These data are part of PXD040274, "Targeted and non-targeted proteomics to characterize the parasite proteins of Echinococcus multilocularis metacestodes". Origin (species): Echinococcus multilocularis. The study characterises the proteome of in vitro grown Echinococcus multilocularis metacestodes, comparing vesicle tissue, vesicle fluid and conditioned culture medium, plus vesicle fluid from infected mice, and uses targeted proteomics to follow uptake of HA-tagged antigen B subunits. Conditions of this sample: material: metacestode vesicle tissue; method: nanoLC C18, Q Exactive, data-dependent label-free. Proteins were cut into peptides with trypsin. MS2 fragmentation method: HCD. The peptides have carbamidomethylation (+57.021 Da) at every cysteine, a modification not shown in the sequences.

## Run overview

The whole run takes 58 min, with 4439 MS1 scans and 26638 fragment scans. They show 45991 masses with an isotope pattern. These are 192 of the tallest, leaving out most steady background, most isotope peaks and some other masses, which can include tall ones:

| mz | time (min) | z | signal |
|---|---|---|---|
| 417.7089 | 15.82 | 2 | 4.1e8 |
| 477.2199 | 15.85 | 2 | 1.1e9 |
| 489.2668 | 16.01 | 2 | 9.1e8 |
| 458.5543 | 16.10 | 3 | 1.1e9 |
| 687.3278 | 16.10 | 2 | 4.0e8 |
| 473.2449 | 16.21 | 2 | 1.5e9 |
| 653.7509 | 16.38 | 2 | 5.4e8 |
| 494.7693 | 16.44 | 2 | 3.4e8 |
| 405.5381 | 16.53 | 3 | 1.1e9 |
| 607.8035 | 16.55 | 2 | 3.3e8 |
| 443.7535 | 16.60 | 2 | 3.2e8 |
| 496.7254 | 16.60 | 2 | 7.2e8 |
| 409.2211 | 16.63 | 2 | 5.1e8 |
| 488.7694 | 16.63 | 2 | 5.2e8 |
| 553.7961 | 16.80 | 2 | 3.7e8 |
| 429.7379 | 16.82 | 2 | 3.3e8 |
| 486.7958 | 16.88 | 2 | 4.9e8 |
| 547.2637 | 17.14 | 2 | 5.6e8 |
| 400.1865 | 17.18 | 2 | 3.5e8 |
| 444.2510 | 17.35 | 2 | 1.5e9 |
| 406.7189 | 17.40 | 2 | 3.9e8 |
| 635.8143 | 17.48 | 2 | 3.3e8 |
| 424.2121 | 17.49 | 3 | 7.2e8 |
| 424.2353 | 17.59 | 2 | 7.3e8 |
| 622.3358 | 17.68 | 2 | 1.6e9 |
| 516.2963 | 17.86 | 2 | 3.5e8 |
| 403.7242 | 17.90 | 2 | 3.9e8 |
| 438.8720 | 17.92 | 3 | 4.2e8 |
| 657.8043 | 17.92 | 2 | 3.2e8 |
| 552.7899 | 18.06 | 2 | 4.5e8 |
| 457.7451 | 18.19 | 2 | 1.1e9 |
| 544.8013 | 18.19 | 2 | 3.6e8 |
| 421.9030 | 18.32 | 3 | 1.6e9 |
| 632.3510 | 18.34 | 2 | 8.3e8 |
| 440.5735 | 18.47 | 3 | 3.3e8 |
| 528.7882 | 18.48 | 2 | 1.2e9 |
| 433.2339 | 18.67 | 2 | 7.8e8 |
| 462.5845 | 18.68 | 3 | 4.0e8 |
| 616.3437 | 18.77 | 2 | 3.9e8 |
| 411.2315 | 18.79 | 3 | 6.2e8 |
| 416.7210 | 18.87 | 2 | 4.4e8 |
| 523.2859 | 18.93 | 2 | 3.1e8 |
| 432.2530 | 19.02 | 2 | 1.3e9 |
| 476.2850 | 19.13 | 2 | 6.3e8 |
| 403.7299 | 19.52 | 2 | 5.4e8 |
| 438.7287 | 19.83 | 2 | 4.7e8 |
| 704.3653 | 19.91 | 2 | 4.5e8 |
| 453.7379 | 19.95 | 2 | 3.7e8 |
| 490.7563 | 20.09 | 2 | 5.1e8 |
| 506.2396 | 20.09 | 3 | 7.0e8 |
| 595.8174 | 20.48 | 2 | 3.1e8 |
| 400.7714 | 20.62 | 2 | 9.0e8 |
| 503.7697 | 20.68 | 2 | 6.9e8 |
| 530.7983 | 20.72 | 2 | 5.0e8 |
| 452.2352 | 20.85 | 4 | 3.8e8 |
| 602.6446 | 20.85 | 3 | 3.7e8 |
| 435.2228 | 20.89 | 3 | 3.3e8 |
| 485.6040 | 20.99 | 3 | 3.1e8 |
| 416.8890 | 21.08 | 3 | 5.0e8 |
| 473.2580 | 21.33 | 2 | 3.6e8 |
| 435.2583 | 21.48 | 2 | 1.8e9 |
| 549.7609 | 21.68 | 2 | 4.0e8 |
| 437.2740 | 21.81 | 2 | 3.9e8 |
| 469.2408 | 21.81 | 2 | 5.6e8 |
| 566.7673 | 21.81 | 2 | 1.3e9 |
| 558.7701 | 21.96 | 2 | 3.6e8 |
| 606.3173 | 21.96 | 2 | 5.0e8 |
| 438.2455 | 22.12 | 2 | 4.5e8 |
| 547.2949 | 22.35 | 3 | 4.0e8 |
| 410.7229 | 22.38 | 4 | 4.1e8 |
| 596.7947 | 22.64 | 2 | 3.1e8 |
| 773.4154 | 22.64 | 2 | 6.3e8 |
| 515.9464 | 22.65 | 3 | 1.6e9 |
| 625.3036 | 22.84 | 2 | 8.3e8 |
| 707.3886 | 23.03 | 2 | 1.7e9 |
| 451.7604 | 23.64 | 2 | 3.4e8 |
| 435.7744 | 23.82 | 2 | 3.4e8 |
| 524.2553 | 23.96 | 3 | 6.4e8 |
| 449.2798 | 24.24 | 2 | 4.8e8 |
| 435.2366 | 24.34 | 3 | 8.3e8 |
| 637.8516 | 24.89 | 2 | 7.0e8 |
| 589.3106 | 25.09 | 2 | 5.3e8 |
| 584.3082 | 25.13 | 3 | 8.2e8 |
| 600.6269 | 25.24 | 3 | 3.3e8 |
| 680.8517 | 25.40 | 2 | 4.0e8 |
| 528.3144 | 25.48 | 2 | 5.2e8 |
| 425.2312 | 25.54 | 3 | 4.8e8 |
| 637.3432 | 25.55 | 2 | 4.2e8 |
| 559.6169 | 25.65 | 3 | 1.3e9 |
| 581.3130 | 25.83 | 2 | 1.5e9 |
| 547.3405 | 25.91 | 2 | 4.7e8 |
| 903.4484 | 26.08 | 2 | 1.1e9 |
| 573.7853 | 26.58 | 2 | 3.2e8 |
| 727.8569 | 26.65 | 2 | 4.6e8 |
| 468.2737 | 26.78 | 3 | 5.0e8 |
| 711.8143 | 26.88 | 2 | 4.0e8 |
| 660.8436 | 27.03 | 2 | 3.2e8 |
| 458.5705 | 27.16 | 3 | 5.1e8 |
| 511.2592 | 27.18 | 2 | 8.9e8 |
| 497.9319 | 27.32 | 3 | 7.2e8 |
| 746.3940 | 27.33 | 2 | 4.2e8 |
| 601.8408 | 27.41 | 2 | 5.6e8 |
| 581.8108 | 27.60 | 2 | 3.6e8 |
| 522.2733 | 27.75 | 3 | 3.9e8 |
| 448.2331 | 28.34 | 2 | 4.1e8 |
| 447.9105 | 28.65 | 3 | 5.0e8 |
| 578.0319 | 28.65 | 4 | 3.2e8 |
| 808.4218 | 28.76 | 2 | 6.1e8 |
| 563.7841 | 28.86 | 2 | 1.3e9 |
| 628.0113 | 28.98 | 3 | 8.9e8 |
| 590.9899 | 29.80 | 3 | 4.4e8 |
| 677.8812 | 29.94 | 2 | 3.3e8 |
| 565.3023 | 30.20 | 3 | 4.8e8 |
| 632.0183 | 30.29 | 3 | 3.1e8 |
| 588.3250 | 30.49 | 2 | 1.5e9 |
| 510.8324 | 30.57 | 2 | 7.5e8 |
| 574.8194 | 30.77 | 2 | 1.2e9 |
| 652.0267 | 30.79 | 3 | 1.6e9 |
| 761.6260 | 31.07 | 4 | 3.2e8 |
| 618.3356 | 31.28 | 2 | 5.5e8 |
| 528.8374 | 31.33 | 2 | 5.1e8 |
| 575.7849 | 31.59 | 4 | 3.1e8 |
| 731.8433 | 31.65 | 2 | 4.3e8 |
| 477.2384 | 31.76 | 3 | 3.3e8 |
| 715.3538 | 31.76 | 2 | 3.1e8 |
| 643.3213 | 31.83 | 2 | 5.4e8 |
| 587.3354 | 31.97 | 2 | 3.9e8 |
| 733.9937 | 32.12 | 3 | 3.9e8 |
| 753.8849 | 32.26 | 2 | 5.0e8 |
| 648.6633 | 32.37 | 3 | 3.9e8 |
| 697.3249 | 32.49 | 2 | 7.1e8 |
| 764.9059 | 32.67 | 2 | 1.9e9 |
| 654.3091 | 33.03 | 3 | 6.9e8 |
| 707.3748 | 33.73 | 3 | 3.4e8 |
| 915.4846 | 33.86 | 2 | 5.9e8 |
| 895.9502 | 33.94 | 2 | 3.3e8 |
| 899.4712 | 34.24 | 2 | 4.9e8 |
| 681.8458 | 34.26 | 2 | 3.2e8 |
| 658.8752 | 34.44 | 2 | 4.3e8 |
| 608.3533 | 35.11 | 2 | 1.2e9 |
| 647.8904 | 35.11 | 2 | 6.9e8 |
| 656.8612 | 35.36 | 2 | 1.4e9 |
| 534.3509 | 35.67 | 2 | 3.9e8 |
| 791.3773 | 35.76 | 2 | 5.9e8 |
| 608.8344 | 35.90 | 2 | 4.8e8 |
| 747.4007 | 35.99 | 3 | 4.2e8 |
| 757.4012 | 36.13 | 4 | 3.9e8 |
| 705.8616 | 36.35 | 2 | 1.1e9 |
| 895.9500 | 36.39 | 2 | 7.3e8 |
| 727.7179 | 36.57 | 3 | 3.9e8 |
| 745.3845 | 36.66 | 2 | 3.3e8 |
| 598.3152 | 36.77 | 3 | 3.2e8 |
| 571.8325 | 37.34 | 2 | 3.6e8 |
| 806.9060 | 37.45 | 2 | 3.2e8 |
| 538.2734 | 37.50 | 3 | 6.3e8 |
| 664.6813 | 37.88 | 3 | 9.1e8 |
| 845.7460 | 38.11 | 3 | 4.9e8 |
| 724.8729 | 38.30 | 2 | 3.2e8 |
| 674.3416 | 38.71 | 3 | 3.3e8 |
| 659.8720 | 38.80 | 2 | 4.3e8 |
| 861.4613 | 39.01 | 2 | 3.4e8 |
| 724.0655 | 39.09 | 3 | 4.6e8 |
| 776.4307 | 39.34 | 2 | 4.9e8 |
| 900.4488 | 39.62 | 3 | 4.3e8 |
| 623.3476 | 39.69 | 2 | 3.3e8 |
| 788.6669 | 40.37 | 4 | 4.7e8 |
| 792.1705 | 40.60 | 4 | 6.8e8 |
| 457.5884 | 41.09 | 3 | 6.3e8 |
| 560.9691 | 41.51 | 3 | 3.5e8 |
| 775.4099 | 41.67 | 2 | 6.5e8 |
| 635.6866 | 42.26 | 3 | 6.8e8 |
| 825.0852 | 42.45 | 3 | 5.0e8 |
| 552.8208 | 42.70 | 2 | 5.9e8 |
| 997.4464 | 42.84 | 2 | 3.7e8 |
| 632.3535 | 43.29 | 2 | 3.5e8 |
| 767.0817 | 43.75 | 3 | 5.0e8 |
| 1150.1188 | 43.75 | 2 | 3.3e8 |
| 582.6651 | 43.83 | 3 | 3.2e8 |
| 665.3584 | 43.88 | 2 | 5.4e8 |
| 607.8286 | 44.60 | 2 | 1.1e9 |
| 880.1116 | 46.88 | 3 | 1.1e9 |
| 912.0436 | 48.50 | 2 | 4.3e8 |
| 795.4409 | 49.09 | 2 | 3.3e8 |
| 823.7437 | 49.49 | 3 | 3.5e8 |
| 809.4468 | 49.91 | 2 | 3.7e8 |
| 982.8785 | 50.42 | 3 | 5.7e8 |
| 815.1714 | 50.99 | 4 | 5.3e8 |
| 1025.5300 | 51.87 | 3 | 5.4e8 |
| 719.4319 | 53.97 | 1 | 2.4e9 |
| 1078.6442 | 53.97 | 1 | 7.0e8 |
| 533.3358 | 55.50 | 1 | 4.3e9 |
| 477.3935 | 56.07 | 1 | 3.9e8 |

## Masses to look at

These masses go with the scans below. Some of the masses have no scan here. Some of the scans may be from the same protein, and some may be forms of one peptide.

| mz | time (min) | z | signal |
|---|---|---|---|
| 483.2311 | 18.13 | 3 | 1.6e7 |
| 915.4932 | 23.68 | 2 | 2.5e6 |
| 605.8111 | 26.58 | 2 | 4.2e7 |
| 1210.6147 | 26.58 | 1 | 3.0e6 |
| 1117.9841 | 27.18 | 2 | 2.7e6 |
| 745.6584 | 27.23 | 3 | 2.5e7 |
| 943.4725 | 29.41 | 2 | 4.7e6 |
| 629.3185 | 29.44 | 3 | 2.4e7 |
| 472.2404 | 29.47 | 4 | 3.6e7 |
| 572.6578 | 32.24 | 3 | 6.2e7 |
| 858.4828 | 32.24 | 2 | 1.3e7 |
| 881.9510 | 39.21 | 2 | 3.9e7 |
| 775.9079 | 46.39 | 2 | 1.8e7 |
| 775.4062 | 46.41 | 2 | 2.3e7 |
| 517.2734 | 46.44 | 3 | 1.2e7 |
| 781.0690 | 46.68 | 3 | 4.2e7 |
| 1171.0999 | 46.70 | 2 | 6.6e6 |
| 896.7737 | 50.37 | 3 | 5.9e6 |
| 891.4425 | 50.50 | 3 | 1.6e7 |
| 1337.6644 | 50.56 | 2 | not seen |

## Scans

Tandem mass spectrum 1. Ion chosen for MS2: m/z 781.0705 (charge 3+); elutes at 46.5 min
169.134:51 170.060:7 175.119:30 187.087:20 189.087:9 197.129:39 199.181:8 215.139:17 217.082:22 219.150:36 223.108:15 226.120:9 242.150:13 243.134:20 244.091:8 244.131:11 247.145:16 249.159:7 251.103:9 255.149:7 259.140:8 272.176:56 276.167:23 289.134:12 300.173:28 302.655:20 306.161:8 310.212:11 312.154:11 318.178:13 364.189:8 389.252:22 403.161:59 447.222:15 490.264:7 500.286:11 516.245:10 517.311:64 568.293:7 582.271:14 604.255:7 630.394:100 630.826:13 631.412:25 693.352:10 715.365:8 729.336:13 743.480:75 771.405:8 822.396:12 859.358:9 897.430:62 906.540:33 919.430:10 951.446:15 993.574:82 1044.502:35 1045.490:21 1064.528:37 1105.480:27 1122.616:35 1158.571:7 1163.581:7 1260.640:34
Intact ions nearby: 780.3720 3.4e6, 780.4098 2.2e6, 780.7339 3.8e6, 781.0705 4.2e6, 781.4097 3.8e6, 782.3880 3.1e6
Peptide call: VFDKWNEGELESYLIQITR picked at isotope +1
Reliability: secure, 99%
Other candidates: -
Peak labels:
| m/z | ion |
|---|---|
| 175.119 | y1 |
| 189.087 | internal ES-CO |
| 197.129 | internal IT-H2O |
| 215.139 | internal IT |
| 217.082 | internal ES |
| 219.150 | a2 |
| 223.108 | internal SY-CO |
| 242.150 | internal IQ |
| 243.134 | internal EL |
| 244.091 | internal NE |
| 244.131 | internal DK |
| 247.145 | b2 |
| 251.103 | internal SY |
| 259.140 | y2-NH3 |
| 276.167 | y2 |
| 364.189 | internal SYL |
| 389.252 | y3 |
| 490.264 | b4 |
| 500.286 | y4-NH3 |
| 517.311 | y4 |
| 630.394 | y5 |
| 743.480 | y6 |
| 906.540 | y7 |
| 919.430 | b7 |
| 993.574 | y8 |
| 1122.616 | y9 |

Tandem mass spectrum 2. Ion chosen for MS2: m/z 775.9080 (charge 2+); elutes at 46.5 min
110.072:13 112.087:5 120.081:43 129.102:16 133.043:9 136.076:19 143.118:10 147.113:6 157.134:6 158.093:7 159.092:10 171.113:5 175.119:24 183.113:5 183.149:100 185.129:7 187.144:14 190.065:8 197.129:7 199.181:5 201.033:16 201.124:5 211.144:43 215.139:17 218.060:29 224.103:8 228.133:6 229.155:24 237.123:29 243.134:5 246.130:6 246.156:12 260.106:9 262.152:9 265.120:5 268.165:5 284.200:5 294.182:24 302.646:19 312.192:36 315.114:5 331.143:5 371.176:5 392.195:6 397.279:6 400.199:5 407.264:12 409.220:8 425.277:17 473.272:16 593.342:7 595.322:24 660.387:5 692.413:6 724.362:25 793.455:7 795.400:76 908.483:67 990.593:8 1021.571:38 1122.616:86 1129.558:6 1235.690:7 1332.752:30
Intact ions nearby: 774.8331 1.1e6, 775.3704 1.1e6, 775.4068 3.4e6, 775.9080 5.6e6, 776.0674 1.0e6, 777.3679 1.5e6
Peptide call: GCPITLIAESVFSR picked at isotope +1
Reliability: secure, 99%
Other candidates: -
Peak labels:
| m/z | ion |
|---|---|
| 112.087 | imm R-NH3 |
| 120.081 | imm F |
| 133.043 | imm C(cam) |
| 157.134 | internal IA-CO |
| 158.093 | y1-NH3 |
| 175.119 | y1 |
| 183.149 | internal PI-CO |
| 185.129 | internal IA |
| 187.144 | internal IT-CO |
| 190.065 | a2 |
| 197.129 | internal IT-H2O |
| 211.144 | internal PI |
| 215.139 | internal IT |
| 218.060 | b2 |
| 262.152 | y2 |
| 294.182 | internal PIT-H2O |
| 312.192 | internal PIT |
| 315.114 | b3 |
| 371.176 | internal CPI |
| 392.195 | y3-NH3 |
| 409.220 | y3 |
| 425.277 | internal PITL |
| 595.322 | y5 |
| 724.362 | y6 |
| 795.400 | y7 |
| 908.483 | y8 |
| 1021.571 | y9 |
| 1122.616 | y10 |
| 1235.690 | y11 |
| 1332.752 | y12 |

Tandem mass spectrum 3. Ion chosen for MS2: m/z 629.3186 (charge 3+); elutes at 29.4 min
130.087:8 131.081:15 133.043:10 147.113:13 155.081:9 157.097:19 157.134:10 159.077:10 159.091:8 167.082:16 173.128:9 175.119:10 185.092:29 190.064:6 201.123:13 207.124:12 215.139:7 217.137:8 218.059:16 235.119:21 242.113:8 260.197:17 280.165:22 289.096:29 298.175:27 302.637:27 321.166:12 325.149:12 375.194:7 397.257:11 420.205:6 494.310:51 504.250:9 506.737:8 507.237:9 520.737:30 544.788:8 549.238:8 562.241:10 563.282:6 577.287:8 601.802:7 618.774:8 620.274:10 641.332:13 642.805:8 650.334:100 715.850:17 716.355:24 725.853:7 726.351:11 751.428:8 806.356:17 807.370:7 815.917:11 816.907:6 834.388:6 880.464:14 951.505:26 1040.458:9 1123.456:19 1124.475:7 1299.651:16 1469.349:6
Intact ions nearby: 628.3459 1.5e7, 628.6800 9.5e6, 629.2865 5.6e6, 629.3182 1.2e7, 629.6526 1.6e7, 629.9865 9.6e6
Peptide call: TGPSLMPGGHAEAWPHIK
Reliability: secure, 99%
Other candidates: -
Peak labels:
| m/z | ion |
|---|---|
| 130.087 | y1-NH3 |
| 131.081 | a2 |
| 147.113 | y1 |
| 159.077 | b2 |
| 159.091 | imm W |
| 242.113 | internal GPS |
| 260.197 | y2 |
| 280.165 | internal PSL-H2O |
| 298.175 | internal PSL |
| 325.149 | b4-H2O |
| 397.257 | y3 |
| 494.310 | y4 |
| 544.788 | y9++ |
| 601.802 | y11++ |
| 641.332 | y12-H2O++ |
| 650.334 | y12++ |
| 715.850 | y13++ |
| 716.355 | y13++ 13C |
| 751.428 | y6 |
| 815.917 | y15++ |
| 880.464 | y7 |
| 951.505 | y8 |
| 1299.651 | y12 |

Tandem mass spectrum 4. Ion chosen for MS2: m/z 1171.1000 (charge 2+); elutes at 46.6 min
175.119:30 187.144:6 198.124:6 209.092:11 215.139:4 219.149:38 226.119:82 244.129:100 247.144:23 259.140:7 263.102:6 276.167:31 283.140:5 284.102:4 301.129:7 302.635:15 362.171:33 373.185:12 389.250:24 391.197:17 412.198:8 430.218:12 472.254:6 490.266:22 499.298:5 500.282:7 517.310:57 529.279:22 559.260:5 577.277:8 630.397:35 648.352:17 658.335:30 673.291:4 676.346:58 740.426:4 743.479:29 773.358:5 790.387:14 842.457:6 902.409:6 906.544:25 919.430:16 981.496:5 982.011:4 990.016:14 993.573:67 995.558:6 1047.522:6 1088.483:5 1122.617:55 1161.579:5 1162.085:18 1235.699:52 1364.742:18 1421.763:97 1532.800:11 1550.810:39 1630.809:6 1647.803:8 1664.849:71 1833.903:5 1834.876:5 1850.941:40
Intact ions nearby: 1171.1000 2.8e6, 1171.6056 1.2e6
Peptide call: VFDKWNEGELESYLIQITR picked at isotope +1
Reliability: secure, 99%
Other candidates: -
Peak labels:
| m/z | ion |
|---|---|
| 175.119 | y1 |
| 187.144 | internal IT-CO |
| 215.139 | internal IT |
| 219.149 | a2 |
| 244.129 | internal DK |
| 247.144 | b2 |
| 259.140 | y2-NH3 |
| 263.102 | internal FD |
| 276.167 | y2 |
| 301.129 | internal WN |
| 362.171 | b3 |
| 389.250 | y3 |
| 391.197 | internal FDK |
| 472.254 | b4-H2O |
| 490.266 | b4 |
| 499.298 | y4-H2O |
| 500.282 | y4-NH3 |
| 517.310 | y4 |
| 577.277 | internal FDKW |
| 630.397 | y5 |
| 648.352 | a5 |
| 658.335 | b5-H2O |
| 676.346 | b5 |
| 743.479 | y6 |
| 773.358 | b6-NH3 |
| 790.387 | b6 |
| 902.409 | b7-NH3 |
| 906.544 | y7 |
| 919.430 | b7 |
| 981.496 | y16-NH3++ |
| 990.016 | y16++ |
| 993.573 | y8 |
| 1047.522 | y17++ |
| 1122.617 | y9 |
| 1162.085 | parent-NH3++ |
| 1235.699 | y10 |
| 1364.742 | y11 |
| 1421.763 | y12 |
| 1532.800 | y13-H2O |
| 1550.810 | y13 |
| 1664.849 | y14 |
| 1833.903 | y15-NH3 |
| 1850.941 | y15 |

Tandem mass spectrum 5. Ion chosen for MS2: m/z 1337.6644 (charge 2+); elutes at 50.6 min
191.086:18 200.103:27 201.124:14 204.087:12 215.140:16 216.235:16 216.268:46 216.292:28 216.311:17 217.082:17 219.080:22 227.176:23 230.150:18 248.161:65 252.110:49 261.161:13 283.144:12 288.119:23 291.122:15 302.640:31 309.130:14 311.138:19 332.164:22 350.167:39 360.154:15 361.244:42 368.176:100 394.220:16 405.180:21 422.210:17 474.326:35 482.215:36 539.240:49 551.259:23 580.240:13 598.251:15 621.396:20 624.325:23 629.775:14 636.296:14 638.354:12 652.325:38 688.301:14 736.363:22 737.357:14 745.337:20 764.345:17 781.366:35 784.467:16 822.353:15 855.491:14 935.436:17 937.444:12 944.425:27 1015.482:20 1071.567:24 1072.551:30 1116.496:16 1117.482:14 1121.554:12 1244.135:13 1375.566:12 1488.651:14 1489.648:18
Peptide call: MVHNGIEYGDMQLISEAYFLLTK picked at isotope +2
Reliability: secure, 99%
Other candidates: -
Peak labels:
| m/z | ion |
|---|---|
| 201.124 | internal IS |
| 215.140 | internal LT |
| 217.082 | internal SE |
| 227.176 | internal LI |
| 230.150 | y2-H2O |
| 248.161 | y2 |
| 252.110 | internal HN |
| 261.161 | internal FL |
| 283.144 | internal YF-CO |
| 288.119 | internal SEA |
| 309.130 | internal HNG |
| 311.138 | internal YF |
| 350.167 | b3-H2O |
| 361.244 | y3 |
| 368.176 | b3 |
| 474.326 | y4 |
| 482.215 | b4 |
| 539.240 | b5 |
| 621.396 | y5 |
| 624.325 | a6 |
| 652.325 | b6 |
| 688.301 | b12++ |
| 764.345 | b7-NH3 |
| 781.366 | b7 |
| 784.467 | y6 |
| 855.491 | y7 |
| 944.425 | b8 |
| 1071.567 | y9 |
| 1116.496 | b10 |
| 1375.566 | b12 |
| 1488.651 | b13 |
| 1489.648 | b13 13C |

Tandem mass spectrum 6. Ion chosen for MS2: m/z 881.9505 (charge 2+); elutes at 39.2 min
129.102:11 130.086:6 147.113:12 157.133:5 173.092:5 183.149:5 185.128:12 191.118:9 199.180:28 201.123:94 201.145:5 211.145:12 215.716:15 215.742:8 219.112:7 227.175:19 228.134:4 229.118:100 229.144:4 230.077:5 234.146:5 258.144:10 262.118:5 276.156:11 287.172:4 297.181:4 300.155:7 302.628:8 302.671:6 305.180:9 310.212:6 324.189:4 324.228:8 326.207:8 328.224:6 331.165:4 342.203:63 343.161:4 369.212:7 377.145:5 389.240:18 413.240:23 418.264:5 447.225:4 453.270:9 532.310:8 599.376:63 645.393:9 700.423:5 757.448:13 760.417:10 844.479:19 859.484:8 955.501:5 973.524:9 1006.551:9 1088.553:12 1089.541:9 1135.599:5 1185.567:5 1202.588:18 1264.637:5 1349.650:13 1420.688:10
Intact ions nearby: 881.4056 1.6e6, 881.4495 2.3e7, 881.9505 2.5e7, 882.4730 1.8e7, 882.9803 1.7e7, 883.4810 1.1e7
Peptide call: DILAFNDESGTPLLEK picked at isotope +1
Reliability: secure, 99%
Other candidates: -
Peak labels:
| m/z | ion |
|---|---|
| 129.102 | y1-H2O |
| 130.086 | y1-NH3 |
| 147.113 | y1 |
| 157.133 | internal LA-CO |
| 183.149 | internal PL-CO |
| 185.128 | internal LA |
| 191.118 | internal AF-CO |
| 199.180 | internal IL-CO |
| 201.123 | a2 |
| 211.145 | internal PL |
| 219.112 | internal AF |
| 227.175 | internal IL |
| 229.118 | b2 |
| 230.077 | internal ND |
| 258.144 | y2-H2O |
| 262.118 | internal FN |
| 276.156 | y2 |
| 324.189 | b3-H2O |
| 324.228 | internal PLL |
| 342.203 | b3 |
| 343.161 | internal SGTP |
| 369.212 | internal GTPL |
| 377.145 | internal FND |
| 389.240 | y3 |
| 413.240 | b4 |
| 453.270 | internal PLLE |
| 599.376 | y5 |
| 700.423 | y6 |
| 757.448 | y7 |
| 844.479 | y8 |
| 955.501 | y9-H2O |
| 973.524 | y9 |
| 1088.553 | y10 |
| 1185.567 | y11-NH3 |
| 1202.588 | y11 |
| 1349.650 | y12 |
| 1420.688 | y13 |

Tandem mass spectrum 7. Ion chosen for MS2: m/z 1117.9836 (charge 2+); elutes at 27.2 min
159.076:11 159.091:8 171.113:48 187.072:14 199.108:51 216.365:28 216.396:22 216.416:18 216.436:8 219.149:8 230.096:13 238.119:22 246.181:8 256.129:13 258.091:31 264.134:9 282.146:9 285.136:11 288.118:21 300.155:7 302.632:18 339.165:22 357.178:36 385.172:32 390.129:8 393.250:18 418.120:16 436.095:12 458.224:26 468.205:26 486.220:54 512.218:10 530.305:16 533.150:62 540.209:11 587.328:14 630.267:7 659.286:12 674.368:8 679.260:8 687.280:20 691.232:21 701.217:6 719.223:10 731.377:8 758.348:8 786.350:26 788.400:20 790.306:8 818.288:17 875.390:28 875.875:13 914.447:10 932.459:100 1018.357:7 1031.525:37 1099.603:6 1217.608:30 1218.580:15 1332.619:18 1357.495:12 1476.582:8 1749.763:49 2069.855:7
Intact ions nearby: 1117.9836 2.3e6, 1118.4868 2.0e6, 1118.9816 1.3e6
Peptide call: TPTGEPCCDWVGSGGSGHFVK
Reliability: secure, 99%
Other candidates: -
Peak labels:
| m/z | ion |
|---|---|
| 159.076 | internal TG |
| 159.091 | imm W |
| 171.113 | a2 |
| 187.072 | internal GE |
| 199.108 | b2 |
| 230.096 | internal PC-CO |
| 238.119 | internal PTG-H2O |
| 246.181 | y2 |
| 256.129 | internal PTG |
| 258.091 | internal PC |
| 282.146 | b3-H2O |
| 285.136 | internal HF |
| 288.118 | internal TGE |
| 300.155 | b3 |
| 339.165 | b4-H2O |
| 357.178 | b4 |
| 385.172 | internal PTGE |
| 393.250 | y3 |
| 418.120 | internal PCC |
| 436.095 | internal CCD |
| 458.224 | y10-NH3++ |
| 468.205 | b5-H2O |
| 486.220 | b5 |
| 530.305 | y4 |
| 533.150 | internal PCCD |
| 587.328 | y5 |
| 674.368 | y6 |
| 719.223 | internal PCCDW |
| 731.377 | y7 |
| 788.400 | y8 |
| 875.390 | y16++ |
| 914.447 | y10-H2O |
| 932.459 | y10 |
| 1018.357 | b9 |
| 1031.525 | y11 |
| 1217.608 | y12 |
| 1332.619 | y13 |
| 1749.763 | y16 |

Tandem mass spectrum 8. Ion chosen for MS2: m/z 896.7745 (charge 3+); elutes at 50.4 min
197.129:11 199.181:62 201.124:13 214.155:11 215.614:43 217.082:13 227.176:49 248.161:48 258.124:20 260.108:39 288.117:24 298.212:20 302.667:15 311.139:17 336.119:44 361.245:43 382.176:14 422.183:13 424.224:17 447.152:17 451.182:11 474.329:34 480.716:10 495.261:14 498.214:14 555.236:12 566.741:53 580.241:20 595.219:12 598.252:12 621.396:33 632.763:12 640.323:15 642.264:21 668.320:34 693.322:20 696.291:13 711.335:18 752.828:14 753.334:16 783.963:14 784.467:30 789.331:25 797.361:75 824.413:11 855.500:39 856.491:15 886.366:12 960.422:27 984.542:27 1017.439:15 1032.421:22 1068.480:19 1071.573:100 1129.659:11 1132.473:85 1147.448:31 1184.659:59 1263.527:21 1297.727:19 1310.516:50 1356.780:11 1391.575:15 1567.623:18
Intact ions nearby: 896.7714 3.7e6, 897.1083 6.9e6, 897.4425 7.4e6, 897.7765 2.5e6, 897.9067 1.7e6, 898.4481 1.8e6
Peptide call: M[Oxidation]VHNGIEYGDMQLISEAYFLLTK
Reliability: secure, 99%
Other candidates: -
Peak labels:
| m/z | ion |
|---|---|
| 201.124 | internal IS |
| 217.082 | internal SE |
| 248.161 | y2 |
| 260.108 | internal MQ |
| 311.139 | internal YF |
| 336.119 | internal YGD |
| 361.245 | y3 |
| 382.176 | internal AYF |
| 424.224 | internal YFL |
| 451.182 | internal SEAY |
| 474.329 | y4 |
| 480.716 | b8++ |
| 495.261 | internal AYFL |
| 498.214 | b4 |
| 555.236 | b5 |
| 566.741 | b10++ |
| 621.396 | y5 |
| 640.323 | a6 |
| 668.320 | b6 |
| 696.291 | b12++ |
| 752.828 | b13++ |
| 753.334 | b13++ 13C |
| 784.467 | y6 |
| 797.361 | b7 |
| 855.500 | y7 |
| 960.422 | b8 |
| 984.542 | y8 |
| 1017.439 | b9 |
| 1068.480 | b10-CH4SO |
| 1071.573 | y9 |
| 1132.473 | b10 |
| 1184.659 | y10 |
| 1391.575 | b12 |
Further peaks fit a co-eluting peptide: LIAWYDNEFGYSCR, charge 2, m/z 897.40; its peaks: b2 227.176, b3 298.212, y3 422.183, y5 642.264, y6 789.331, y8 1032.421, y9 1147.448, y10 1310.516, y12 1567.623

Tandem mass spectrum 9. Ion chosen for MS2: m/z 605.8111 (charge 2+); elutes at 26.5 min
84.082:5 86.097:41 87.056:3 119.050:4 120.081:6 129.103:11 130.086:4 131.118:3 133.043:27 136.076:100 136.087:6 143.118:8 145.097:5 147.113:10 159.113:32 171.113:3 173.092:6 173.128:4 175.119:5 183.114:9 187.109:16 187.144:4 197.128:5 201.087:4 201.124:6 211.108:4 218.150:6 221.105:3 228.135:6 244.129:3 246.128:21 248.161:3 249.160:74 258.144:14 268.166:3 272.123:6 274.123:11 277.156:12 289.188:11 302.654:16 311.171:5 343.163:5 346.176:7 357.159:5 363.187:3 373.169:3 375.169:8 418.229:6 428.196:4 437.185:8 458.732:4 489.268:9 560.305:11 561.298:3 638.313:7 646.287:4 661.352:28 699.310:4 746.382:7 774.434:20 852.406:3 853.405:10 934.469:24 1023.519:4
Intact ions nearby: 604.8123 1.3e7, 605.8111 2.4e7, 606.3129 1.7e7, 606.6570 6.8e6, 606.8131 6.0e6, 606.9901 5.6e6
Peptide call: YLCLTAAEAAK
Reliability: secure, 99%
Other candidates: -
Peak labels:
| m/z | ion |
|---|---|
| 84.082 | imm K-NH3 |
| 86.097 | imm L/I |
| 129.103 | y1-H2O |
| 130.086 | y1-NH3 |
| 133.043 | imm C(cam) |
| 136.076 | imm Y |
| 145.097 | internal TA-CO |
| 147.113 | y1 |
| 173.092 | internal TA |
| 201.087 | internal AE |
| 201.124 | y2-NH3 |
| 218.150 | y2 |
| 244.129 | internal TAA |
| 246.128 | internal LC-CO |
| 249.160 | a2 |
| 272.123 | internal AAE |
| 274.123 | internal LC |
| 277.156 | b2 |
| 289.188 | y3 |
| 343.163 | internal AAEA |
| 357.159 | internal CLT-H2O |
| 375.169 | internal CLT |
| 418.229 | y4 |
| 437.185 | b3 |
| 458.732 | y9-H2O++ |
| 489.268 | y5 |
| 560.305 | y6 |
| 661.352 | y7 |
| 774.434 | y8 |
| 934.469 | y9 |

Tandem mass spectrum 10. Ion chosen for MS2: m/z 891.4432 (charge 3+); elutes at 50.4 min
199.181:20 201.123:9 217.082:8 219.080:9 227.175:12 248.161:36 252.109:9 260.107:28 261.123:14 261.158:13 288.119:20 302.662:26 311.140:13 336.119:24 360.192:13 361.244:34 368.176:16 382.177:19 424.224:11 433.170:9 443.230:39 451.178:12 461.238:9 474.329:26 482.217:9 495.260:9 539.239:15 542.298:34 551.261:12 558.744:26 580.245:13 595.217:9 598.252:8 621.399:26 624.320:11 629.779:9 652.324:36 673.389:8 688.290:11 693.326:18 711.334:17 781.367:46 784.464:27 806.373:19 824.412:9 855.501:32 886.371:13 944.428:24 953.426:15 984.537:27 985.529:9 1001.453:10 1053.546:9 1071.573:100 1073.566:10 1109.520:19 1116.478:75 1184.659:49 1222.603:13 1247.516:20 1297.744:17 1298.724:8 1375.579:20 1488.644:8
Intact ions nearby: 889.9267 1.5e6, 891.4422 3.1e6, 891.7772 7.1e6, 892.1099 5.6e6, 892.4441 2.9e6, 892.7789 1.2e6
Compared with scan 8, the neutral mass is about 15.99 Da lighter. Recurring here: scan 8's y3, y4, y5, y6, y7, y8, y9 and y10. Shifted by that mass: that scan's b4 to 482.217, b5 to 539.239, b6 to 652.324, b7 to 781.367, b8 to 944.428.
Peptide call: MVHNGIEYGDMQLISEAYFLLTK
Reliability: secure, 99%
Other candidates: -
Peak labels:
| m/z | ion |
|---|---|
| 199.181 | internal LI-CO |
| 201.123 | internal IS |
| 217.082 | internal SE |
| 227.175 | internal LI |
| 248.161 | y2 |
| 252.109 | internal HN |
| 260.107 | internal MQ |
| 261.158 | internal FL |
| 288.119 | internal SEA |
| 311.140 | internal YF |
| 336.119 | internal YGD |
| 361.244 | y3 |
| 368.176 | b3 |
| 382.177 | b7-H2O++ |
| 424.224 | internal YFL |
| 474.329 | y4 |
| 482.217 | b4 |
| 495.260 | internal AYFL |
| 539.239 | b5 |
| 558.744 | b10++ |
| 621.399 | y5 |
| 652.324 | b6 |
| 688.290 | b12++ |
| 781.367 | b7 |
| 784.464 | y6 |
| 855.501 | y7 |
| 944.428 | b8 |
| 984.537 | y8 |
| 1001.453 | b9 |
| 1071.573 | y9 |
| 1116.478 | b10 |
| 1184.659 | y10 |
| 1247.516 | b11 |
| 1297.744 | y11 |
| 1375.579 | b12 |

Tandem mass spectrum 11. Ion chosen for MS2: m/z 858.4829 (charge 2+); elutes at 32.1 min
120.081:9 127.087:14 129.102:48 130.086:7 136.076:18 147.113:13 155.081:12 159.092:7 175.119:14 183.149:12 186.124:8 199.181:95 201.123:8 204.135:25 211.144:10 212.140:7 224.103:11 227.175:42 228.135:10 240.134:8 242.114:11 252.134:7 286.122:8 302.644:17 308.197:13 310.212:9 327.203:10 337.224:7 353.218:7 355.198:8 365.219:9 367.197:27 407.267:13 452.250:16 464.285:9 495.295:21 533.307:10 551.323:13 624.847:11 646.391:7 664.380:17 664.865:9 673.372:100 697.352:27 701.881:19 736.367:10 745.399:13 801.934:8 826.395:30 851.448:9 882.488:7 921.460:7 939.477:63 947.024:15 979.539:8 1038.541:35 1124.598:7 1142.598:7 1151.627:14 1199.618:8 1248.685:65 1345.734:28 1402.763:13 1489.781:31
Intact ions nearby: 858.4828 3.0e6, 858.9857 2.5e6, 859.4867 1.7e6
Peptide call: ILSGPPLVLESDKYGK
Reliability: secure, 99%
Other candidates: -
Peak labels:
| m/z | ion |
|---|---|
| 127.087 | internal GP-CO |
| 129.102 | y1-H2O |
| 130.086 | y1-NH3 |
| 136.076 | imm Y |
| 147.113 | y1 |
| 155.081 | internal GP |
| 183.149 | internal PL-CO |
| 186.124 | y2-H2O |
| 199.181 | a2 |
| 201.123 | internal LS |
| 204.135 | y2 |
| 211.144 | internal PL |
| 224.103 | internal SGP-H2O |
| 227.175 | b2 |
| 242.114 | internal SGP |
| 252.134 | internal GPP |
| 308.197 | internal PPL |
| 310.212 | internal PLV |
| 353.218 | b4-H2O |
| 355.198 | internal LSGP |
| 365.219 | internal GPPL |
| 367.197 | y3 |
| 407.267 | internal PPLV |
| 495.295 | y4 |
| 624.847 | y11++ |
| 664.865 | y12-NH3++ |
| 673.372 | y12++ |
| 697.352 | y6 |
| 701.881 | y13++ |
| 745.399 | y14++ |
| 801.934 | y15++ |
| 826.395 | y7 |
| 921.460 | y8-H2O |
| 939.477 | y8 |
| 1038.541 | y9 |
| 1151.627 | y10 |
| 1248.685 | y11 |
| 1345.734 | y12 |
| 1402.763 | y13 |
| 1489.781 | y14 |

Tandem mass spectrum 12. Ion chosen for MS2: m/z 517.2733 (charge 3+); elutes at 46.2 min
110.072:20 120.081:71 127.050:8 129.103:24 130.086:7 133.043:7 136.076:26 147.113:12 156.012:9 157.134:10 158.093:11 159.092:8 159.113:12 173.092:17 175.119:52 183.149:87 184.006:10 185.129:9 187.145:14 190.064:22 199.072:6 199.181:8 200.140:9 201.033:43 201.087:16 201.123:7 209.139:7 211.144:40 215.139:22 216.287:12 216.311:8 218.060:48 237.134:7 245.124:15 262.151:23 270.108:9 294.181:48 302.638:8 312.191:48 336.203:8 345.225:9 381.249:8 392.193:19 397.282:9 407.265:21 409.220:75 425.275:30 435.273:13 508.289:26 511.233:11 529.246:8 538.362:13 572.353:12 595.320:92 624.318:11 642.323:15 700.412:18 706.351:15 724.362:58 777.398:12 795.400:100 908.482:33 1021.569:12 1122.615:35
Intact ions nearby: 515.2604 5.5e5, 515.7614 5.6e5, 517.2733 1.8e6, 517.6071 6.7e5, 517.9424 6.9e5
Peptide call: GCPITLIAESVFSR
Reliability: secure, 99%
Other candidates: -
Peak labels:
| m/z | ion |
|---|---|
| 120.081 | imm F |
| 133.043 | imm C(cam) |
| 157.134 | internal IA-CO |
| 158.093 | y1-NH3 |
| 173.092 | internal AE-CO |
| 175.119 | y1 |
| 183.149 | internal PI-CO |
| 185.129 | internal IA |
| 187.145 | internal IT-CO |
| 190.064 | a2 |
| 201.087 | internal AE |
| 211.144 | internal PI |
| 215.139 | internal IT |
| 218.060 | b2 |
| 245.124 | y2-NH3 |
| 262.151 | y2 |
| 294.181 | internal PIT-H2O |
| 312.191 | internal PIT |
| 392.193 | y3-NH3 |
| 409.220 | y3 |
| 425.275 | internal PITL |
| 508.289 | y4 |
| 511.233 | b5-H2O |
| 529.246 | b5 |
| 538.362 | internal PITLI |
| 595.320 | y5 |
| 624.318 | b6-H2O |
| 642.323 | b6 |
| 706.351 | y6-H2O |
| 724.362 | y6 |
| 795.400 | y7 |
| 908.482 | y8 |
| 1021.569 | y9 |
| 1122.615 | y10 |

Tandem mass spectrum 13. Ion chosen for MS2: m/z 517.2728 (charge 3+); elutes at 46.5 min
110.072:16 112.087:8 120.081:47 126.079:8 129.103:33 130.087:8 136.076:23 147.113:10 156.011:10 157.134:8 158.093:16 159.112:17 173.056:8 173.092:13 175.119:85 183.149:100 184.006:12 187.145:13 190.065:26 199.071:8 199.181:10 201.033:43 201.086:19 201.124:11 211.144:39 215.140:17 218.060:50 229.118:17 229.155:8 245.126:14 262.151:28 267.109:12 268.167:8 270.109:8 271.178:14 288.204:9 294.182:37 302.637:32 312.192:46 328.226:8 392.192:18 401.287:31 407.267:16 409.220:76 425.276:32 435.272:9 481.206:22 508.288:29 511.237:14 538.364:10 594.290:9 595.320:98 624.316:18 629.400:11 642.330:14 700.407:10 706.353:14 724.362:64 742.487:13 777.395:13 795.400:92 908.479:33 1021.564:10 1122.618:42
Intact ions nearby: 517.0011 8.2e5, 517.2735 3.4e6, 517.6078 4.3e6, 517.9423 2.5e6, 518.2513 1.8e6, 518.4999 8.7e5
Same precursor as scan 12 and at about the same time. Shared peaks include that scan's y3, y4, y5, y6, y7, y8, y9 and y10.
Peptide call: GCPITLIAESVFSR
Reliability: secure, 99%
Other candidates: -
Peak labels:
| m/z | ion |
|---|---|
| 112.087 | imm R-NH3 |
| 120.081 | imm F |
| 158.093 | y1-NH3 |
| 173.092 | internal AE-CO |
| 175.119 | y1 |
| 183.149 | internal PI-CO |
| 187.145 | internal IT-CO |
| 190.065 | a2 |
| 201.086 | internal AE |
| 211.144 | internal PI |
| 215.140 | internal IT |
| 218.060 | b2 |
| 245.126 | y2-NH3 |
| 262.151 | y2 |
| 294.182 | internal PIT-H2O |
| 312.192 | internal PIT |
| 328.226 | internal ITL |
| 392.192 | y3-NH3 |
| 409.220 | y3 |
| 425.276 | internal PITL |
| 508.288 | y4 |
| 511.237 | b5-H2O |
| 538.364 | internal PITLI |
| 595.320 | y5 |
| 624.316 | b6-H2O |
| 642.330 | b6 |
| 706.353 | y6-H2O |
| 724.362 | y6 |
| 777.395 | y7-H2O |
| 795.400 | y7 |
| 908.479 | y8 |
| 1021.564 | y9 |
| 1122.618 | y10 |

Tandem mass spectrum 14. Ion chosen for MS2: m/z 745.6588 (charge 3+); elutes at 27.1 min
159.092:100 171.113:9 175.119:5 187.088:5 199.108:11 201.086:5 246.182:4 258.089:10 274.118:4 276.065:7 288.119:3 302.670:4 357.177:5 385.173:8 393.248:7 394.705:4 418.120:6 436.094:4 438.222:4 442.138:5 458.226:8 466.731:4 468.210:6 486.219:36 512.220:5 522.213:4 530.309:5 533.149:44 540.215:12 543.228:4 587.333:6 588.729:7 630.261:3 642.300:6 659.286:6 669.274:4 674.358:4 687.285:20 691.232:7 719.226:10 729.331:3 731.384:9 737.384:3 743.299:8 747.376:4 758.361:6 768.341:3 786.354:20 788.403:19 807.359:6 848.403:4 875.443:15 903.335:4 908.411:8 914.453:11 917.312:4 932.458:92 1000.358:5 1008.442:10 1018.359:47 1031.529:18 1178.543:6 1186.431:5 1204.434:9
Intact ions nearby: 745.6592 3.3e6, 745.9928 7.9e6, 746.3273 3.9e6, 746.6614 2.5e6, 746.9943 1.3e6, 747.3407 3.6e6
The same neutral mass as scan 7, at another charge and at about the same time. The peaks in common include that scan's y3, y4, y5, y6, y7, y8, y10 and y11.
Peptide call: TPTGEPCCDWVGSGGSGHFVK
Reliability: secure, 99%
Other candidates: -
Peak labels:
| m/z | ion |
|---|---|
| 159.092 | imm W |
| 171.113 | a2 |
| 199.108 | b2 |
| 246.182 | y2 |
| 258.089 | internal PC |
| 276.065 | internal CD |
| 288.119 | internal TGE |
| 357.177 | b4 |
| 385.173 | internal PTGE |
| 393.248 | y3 |
| 394.705 | y8++ |
| 418.120 | internal PCC |
| 436.094 | internal CCD |
| 438.222 | y9++ |
| 458.226 | a5 |
| 466.731 | y10++ |
| 468.210 | b5-H2O |
| 486.219 | b5 |
| 530.309 | y4 |
| 533.149 | internal PCCD |
| 587.333 | y5 |
| 674.358 | y6 |
| 719.226 | internal PCCDW |
| 731.384 | y7 |
| 743.299 | b7 |
| 788.403 | y8 |
| 875.443 | y9 |
| 903.335 | b8 |
| 914.453 | y10-H2O |
| 932.458 | y10 |
| 1000.358 | b9-H2O |
| 1018.359 | b9 |
| 1031.529 | y11 |
| 1186.431 | b10-H2O |
| 1204.434 | b10 |

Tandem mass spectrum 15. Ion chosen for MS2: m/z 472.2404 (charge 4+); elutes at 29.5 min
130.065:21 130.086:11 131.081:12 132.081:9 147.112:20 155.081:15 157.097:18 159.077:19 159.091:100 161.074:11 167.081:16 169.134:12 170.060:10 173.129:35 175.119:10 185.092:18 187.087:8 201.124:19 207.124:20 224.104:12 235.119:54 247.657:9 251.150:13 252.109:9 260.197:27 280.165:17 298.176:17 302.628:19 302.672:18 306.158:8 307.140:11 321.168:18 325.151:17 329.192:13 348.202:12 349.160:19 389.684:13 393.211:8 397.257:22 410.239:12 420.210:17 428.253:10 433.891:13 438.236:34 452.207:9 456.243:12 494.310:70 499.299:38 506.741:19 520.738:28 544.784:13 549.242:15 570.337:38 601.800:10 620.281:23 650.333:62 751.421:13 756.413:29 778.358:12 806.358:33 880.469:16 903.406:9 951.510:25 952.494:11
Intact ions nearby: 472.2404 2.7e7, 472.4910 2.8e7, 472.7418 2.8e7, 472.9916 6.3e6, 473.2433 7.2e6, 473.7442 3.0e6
The same neutral mass as scan 3, at another charge and at about the same time. Recurring here: that scan's y3, y4, y6, y7, y8, y9++, y11++ and y12++.
Peptide call: TGPSLMPGGHAEAWPHIK
Reliability: secure, 99%
Other candidates: -
Peak labels:
| m/z | ion |
|---|---|
| 130.086 | y1-NH3 |
| 131.081 | a2 |
| 147.112 | y1 |
| 155.081 | internal GP |
| 157.097 | internal PS-CO |
| 159.077 | b2 |
| 159.091 | imm W |
| 167.081 | internal PS-H2O |
| 173.129 | internal SL-CO |
| 185.092 | internal PS |
| 201.124 | internal SL |
| 207.124 | internal PH-CO |
| 235.119 | internal PH |
| 247.657 | y4++ |
| 251.150 | y6+++ |
| 252.109 | internal GGH |
| 260.197 | y2 |
| 280.165 | internal PSL-H2O |
| 298.176 | internal PSL |
| 325.151 | b4-H2O |
| 348.202 | internal PHI |
| 349.160 | internal PGGH |
| 397.257 | y3 |
| 428.253 | a5 |
| 433.891 | y12+++ |
| 438.236 | b5-H2O |
| 456.243 | b5 |
| 494.310 | y4 |
| 544.784 | y9++ |
| 549.242 | internal PGGHAE |
| 601.800 | y11++ |
| 650.333 | y12++ |
| 751.421 | y6 |
| 880.469 | y7 |
| 951.510 | y8 |

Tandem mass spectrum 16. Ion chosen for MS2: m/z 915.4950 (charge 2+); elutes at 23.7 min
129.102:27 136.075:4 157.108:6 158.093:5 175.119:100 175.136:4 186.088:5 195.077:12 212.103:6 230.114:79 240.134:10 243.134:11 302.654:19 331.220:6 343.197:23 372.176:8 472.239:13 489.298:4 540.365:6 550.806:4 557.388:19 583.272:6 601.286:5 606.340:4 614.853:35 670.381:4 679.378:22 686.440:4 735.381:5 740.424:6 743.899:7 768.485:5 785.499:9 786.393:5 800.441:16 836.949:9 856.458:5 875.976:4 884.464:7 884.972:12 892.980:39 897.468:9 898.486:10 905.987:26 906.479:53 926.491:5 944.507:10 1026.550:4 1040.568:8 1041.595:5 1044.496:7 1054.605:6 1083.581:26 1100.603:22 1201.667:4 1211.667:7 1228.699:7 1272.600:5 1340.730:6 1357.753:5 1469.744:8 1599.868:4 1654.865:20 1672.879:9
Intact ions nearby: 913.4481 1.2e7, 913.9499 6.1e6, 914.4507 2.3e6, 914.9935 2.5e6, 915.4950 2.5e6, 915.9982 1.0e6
Peptide call: TQLEEKGEEVELIRR picked at isotope +1
Reliability: secure, 99%
Other candidates: -
Peak labels:
| m/z | ion |
|---|---|
| 157.108 | y1-H2O |
| 158.093 | y1-NH3 |
| 175.119 | y1 |
| 212.103 | b2-H2O |
| 230.114 | b2 |
| 243.134 | internal LE |
| 331.220 | y2 |
| 343.197 | b3 |
| 372.176 | internal LEE |
| 472.239 | b4 |
| 540.365 | y4-NH3 |
| 550.806 | y9++ |
| 557.388 | y4 |
| 583.272 | b5-H2O |
| 601.286 | b5 |
| 606.340 | y10-NH3++ |
| 614.853 | y10++ |
| 679.378 | y11++ |
| 686.440 | y5 |
| 735.381 | y12-NH3++ |
| 743.899 | y12++ |
| 785.499 | y6 |
| 786.393 | b7 |
| 800.441 | y13++ |
| 905.987 | parent-H2O++ |
| 906.479 | parent-NH3++ |
| 1026.550 | y8-NH3 |
| 1044.496 | b9 |
| 1083.581 | y9-NH3 |
| 1100.603 | y9 |
| 1211.667 | y10-NH3 |
| 1228.699 | y10 |
| 1272.600 | b11 |
| 1340.730 | y11-NH3 |
| 1357.753 | y11 |
| 1469.744 | y12-NH3 |
| 1599.868 | y13 |
| 1654.865 | b14 |

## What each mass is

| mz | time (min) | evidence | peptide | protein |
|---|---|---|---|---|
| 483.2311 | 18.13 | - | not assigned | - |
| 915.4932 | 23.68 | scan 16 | TQLEEKGEEVELIRR picked at isotope +1 | 6-phosphogluconate dehydrogenase, decarboxylating (A0A068Y8L0) |
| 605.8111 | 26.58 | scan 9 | YLCLTAAEAAK | 6-phosphogluconate dehydrogenase, decarboxylating (A0A068Y8L0) |
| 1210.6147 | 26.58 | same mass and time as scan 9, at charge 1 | YLCLTAAEAAK | 6-phosphogluconate dehydrogenase, decarboxylating (A0A068Y8L0) |
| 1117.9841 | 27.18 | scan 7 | TPTGEPCCDWVGSGGSGHFVK | 6-phosphogluconate dehydrogenase, decarboxylating (A0A068Y8L0) |
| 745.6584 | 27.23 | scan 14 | TPTGEPCCDWVGSGGSGHFVK | 6-phosphogluconate dehydrogenase, decarboxylating (A0A068Y8L0) |
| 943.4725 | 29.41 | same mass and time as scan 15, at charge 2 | TGPSLMPGGHAEAWPHIK | 6-phosphogluconate dehydrogenase, decarboxylating (A0A068Y8L0) |
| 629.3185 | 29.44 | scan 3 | TGPSLMPGGHAEAWPHIK | 6-phosphogluconate dehydrogenase, decarboxylating (A0A068Y8L0) |
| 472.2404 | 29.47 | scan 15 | TGPSLMPGGHAEAWPHIK | 6-phosphogluconate dehydrogenase, decarboxylating (A0A068Y8L0) |
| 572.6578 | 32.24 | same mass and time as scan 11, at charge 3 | ILSGPPLVLESDKYGK | 6-phosphogluconate dehydrogenase, decarboxylating (A0A068Y8L0) |
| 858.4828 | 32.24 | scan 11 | ILSGPPLVLESDKYGK | 6-phosphogluconate dehydrogenase, decarboxylating (A0A068Y8L0) |
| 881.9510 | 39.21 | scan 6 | DILAFNDESGTPLLEK picked at isotope +1 | 6-phosphogluconate dehydrogenase, decarboxylating (A0A068Y8L0) |
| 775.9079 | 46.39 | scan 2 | GCPITLIAESVFSR picked at isotope +1 | 6-phosphogluconate dehydrogenase, decarboxylating (A0A068Y8L0) |
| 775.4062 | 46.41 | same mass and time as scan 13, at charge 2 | GCPITLIAESVFSR | 6-phosphogluconate dehydrogenase, decarboxylating (A0A068Y8L0) |
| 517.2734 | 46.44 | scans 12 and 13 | GCPITLIAESVFSR | 6-phosphogluconate dehydrogenase, decarboxylating (A0A068Y8L0) |
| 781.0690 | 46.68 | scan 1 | VFDKWNEGELESYLIQITR picked at isotope +1 | 6-phosphogluconate dehydrogenase, decarboxylating (A0A068Y8L0) |
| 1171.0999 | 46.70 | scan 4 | VFDKWNEGELESYLIQITR picked at isotope +1 | 6-phosphogluconate dehydrogenase, decarboxylating (A0A068Y8L0) |
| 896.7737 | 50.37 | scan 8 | M[Oxidation]VHNGIEYGDMQLISEAYFLLTK | 6-phosphogluconate dehydrogenase, decarboxylating (A0A068Y8L0) |
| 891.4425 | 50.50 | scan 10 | MVHNGIEYGDMQLISEAYFLLTK | 6-phosphogluconate dehydrogenase, decarboxylating (A0A068Y8L0) |
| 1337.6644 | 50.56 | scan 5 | MVHNGIEYGDMQLISEAYFLLTK picked at isotope +2 | 6-phosphogluconate dehydrogenase, decarboxylating (A0A068Y8L0) |

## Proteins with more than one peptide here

- Scans 1, 2, 3, 4, 5, 6, 7, 8, 9, 10, 11, 12, 13, 14, 15 and 16: 9 peptides of 6-phosphogluconate dehydrogenase, decarboxylating (EmuJ_000846400, A0A068Y8L0). These scans cover residues 139-156, 166-255, 277-290 and 305-335 of its 493 residues.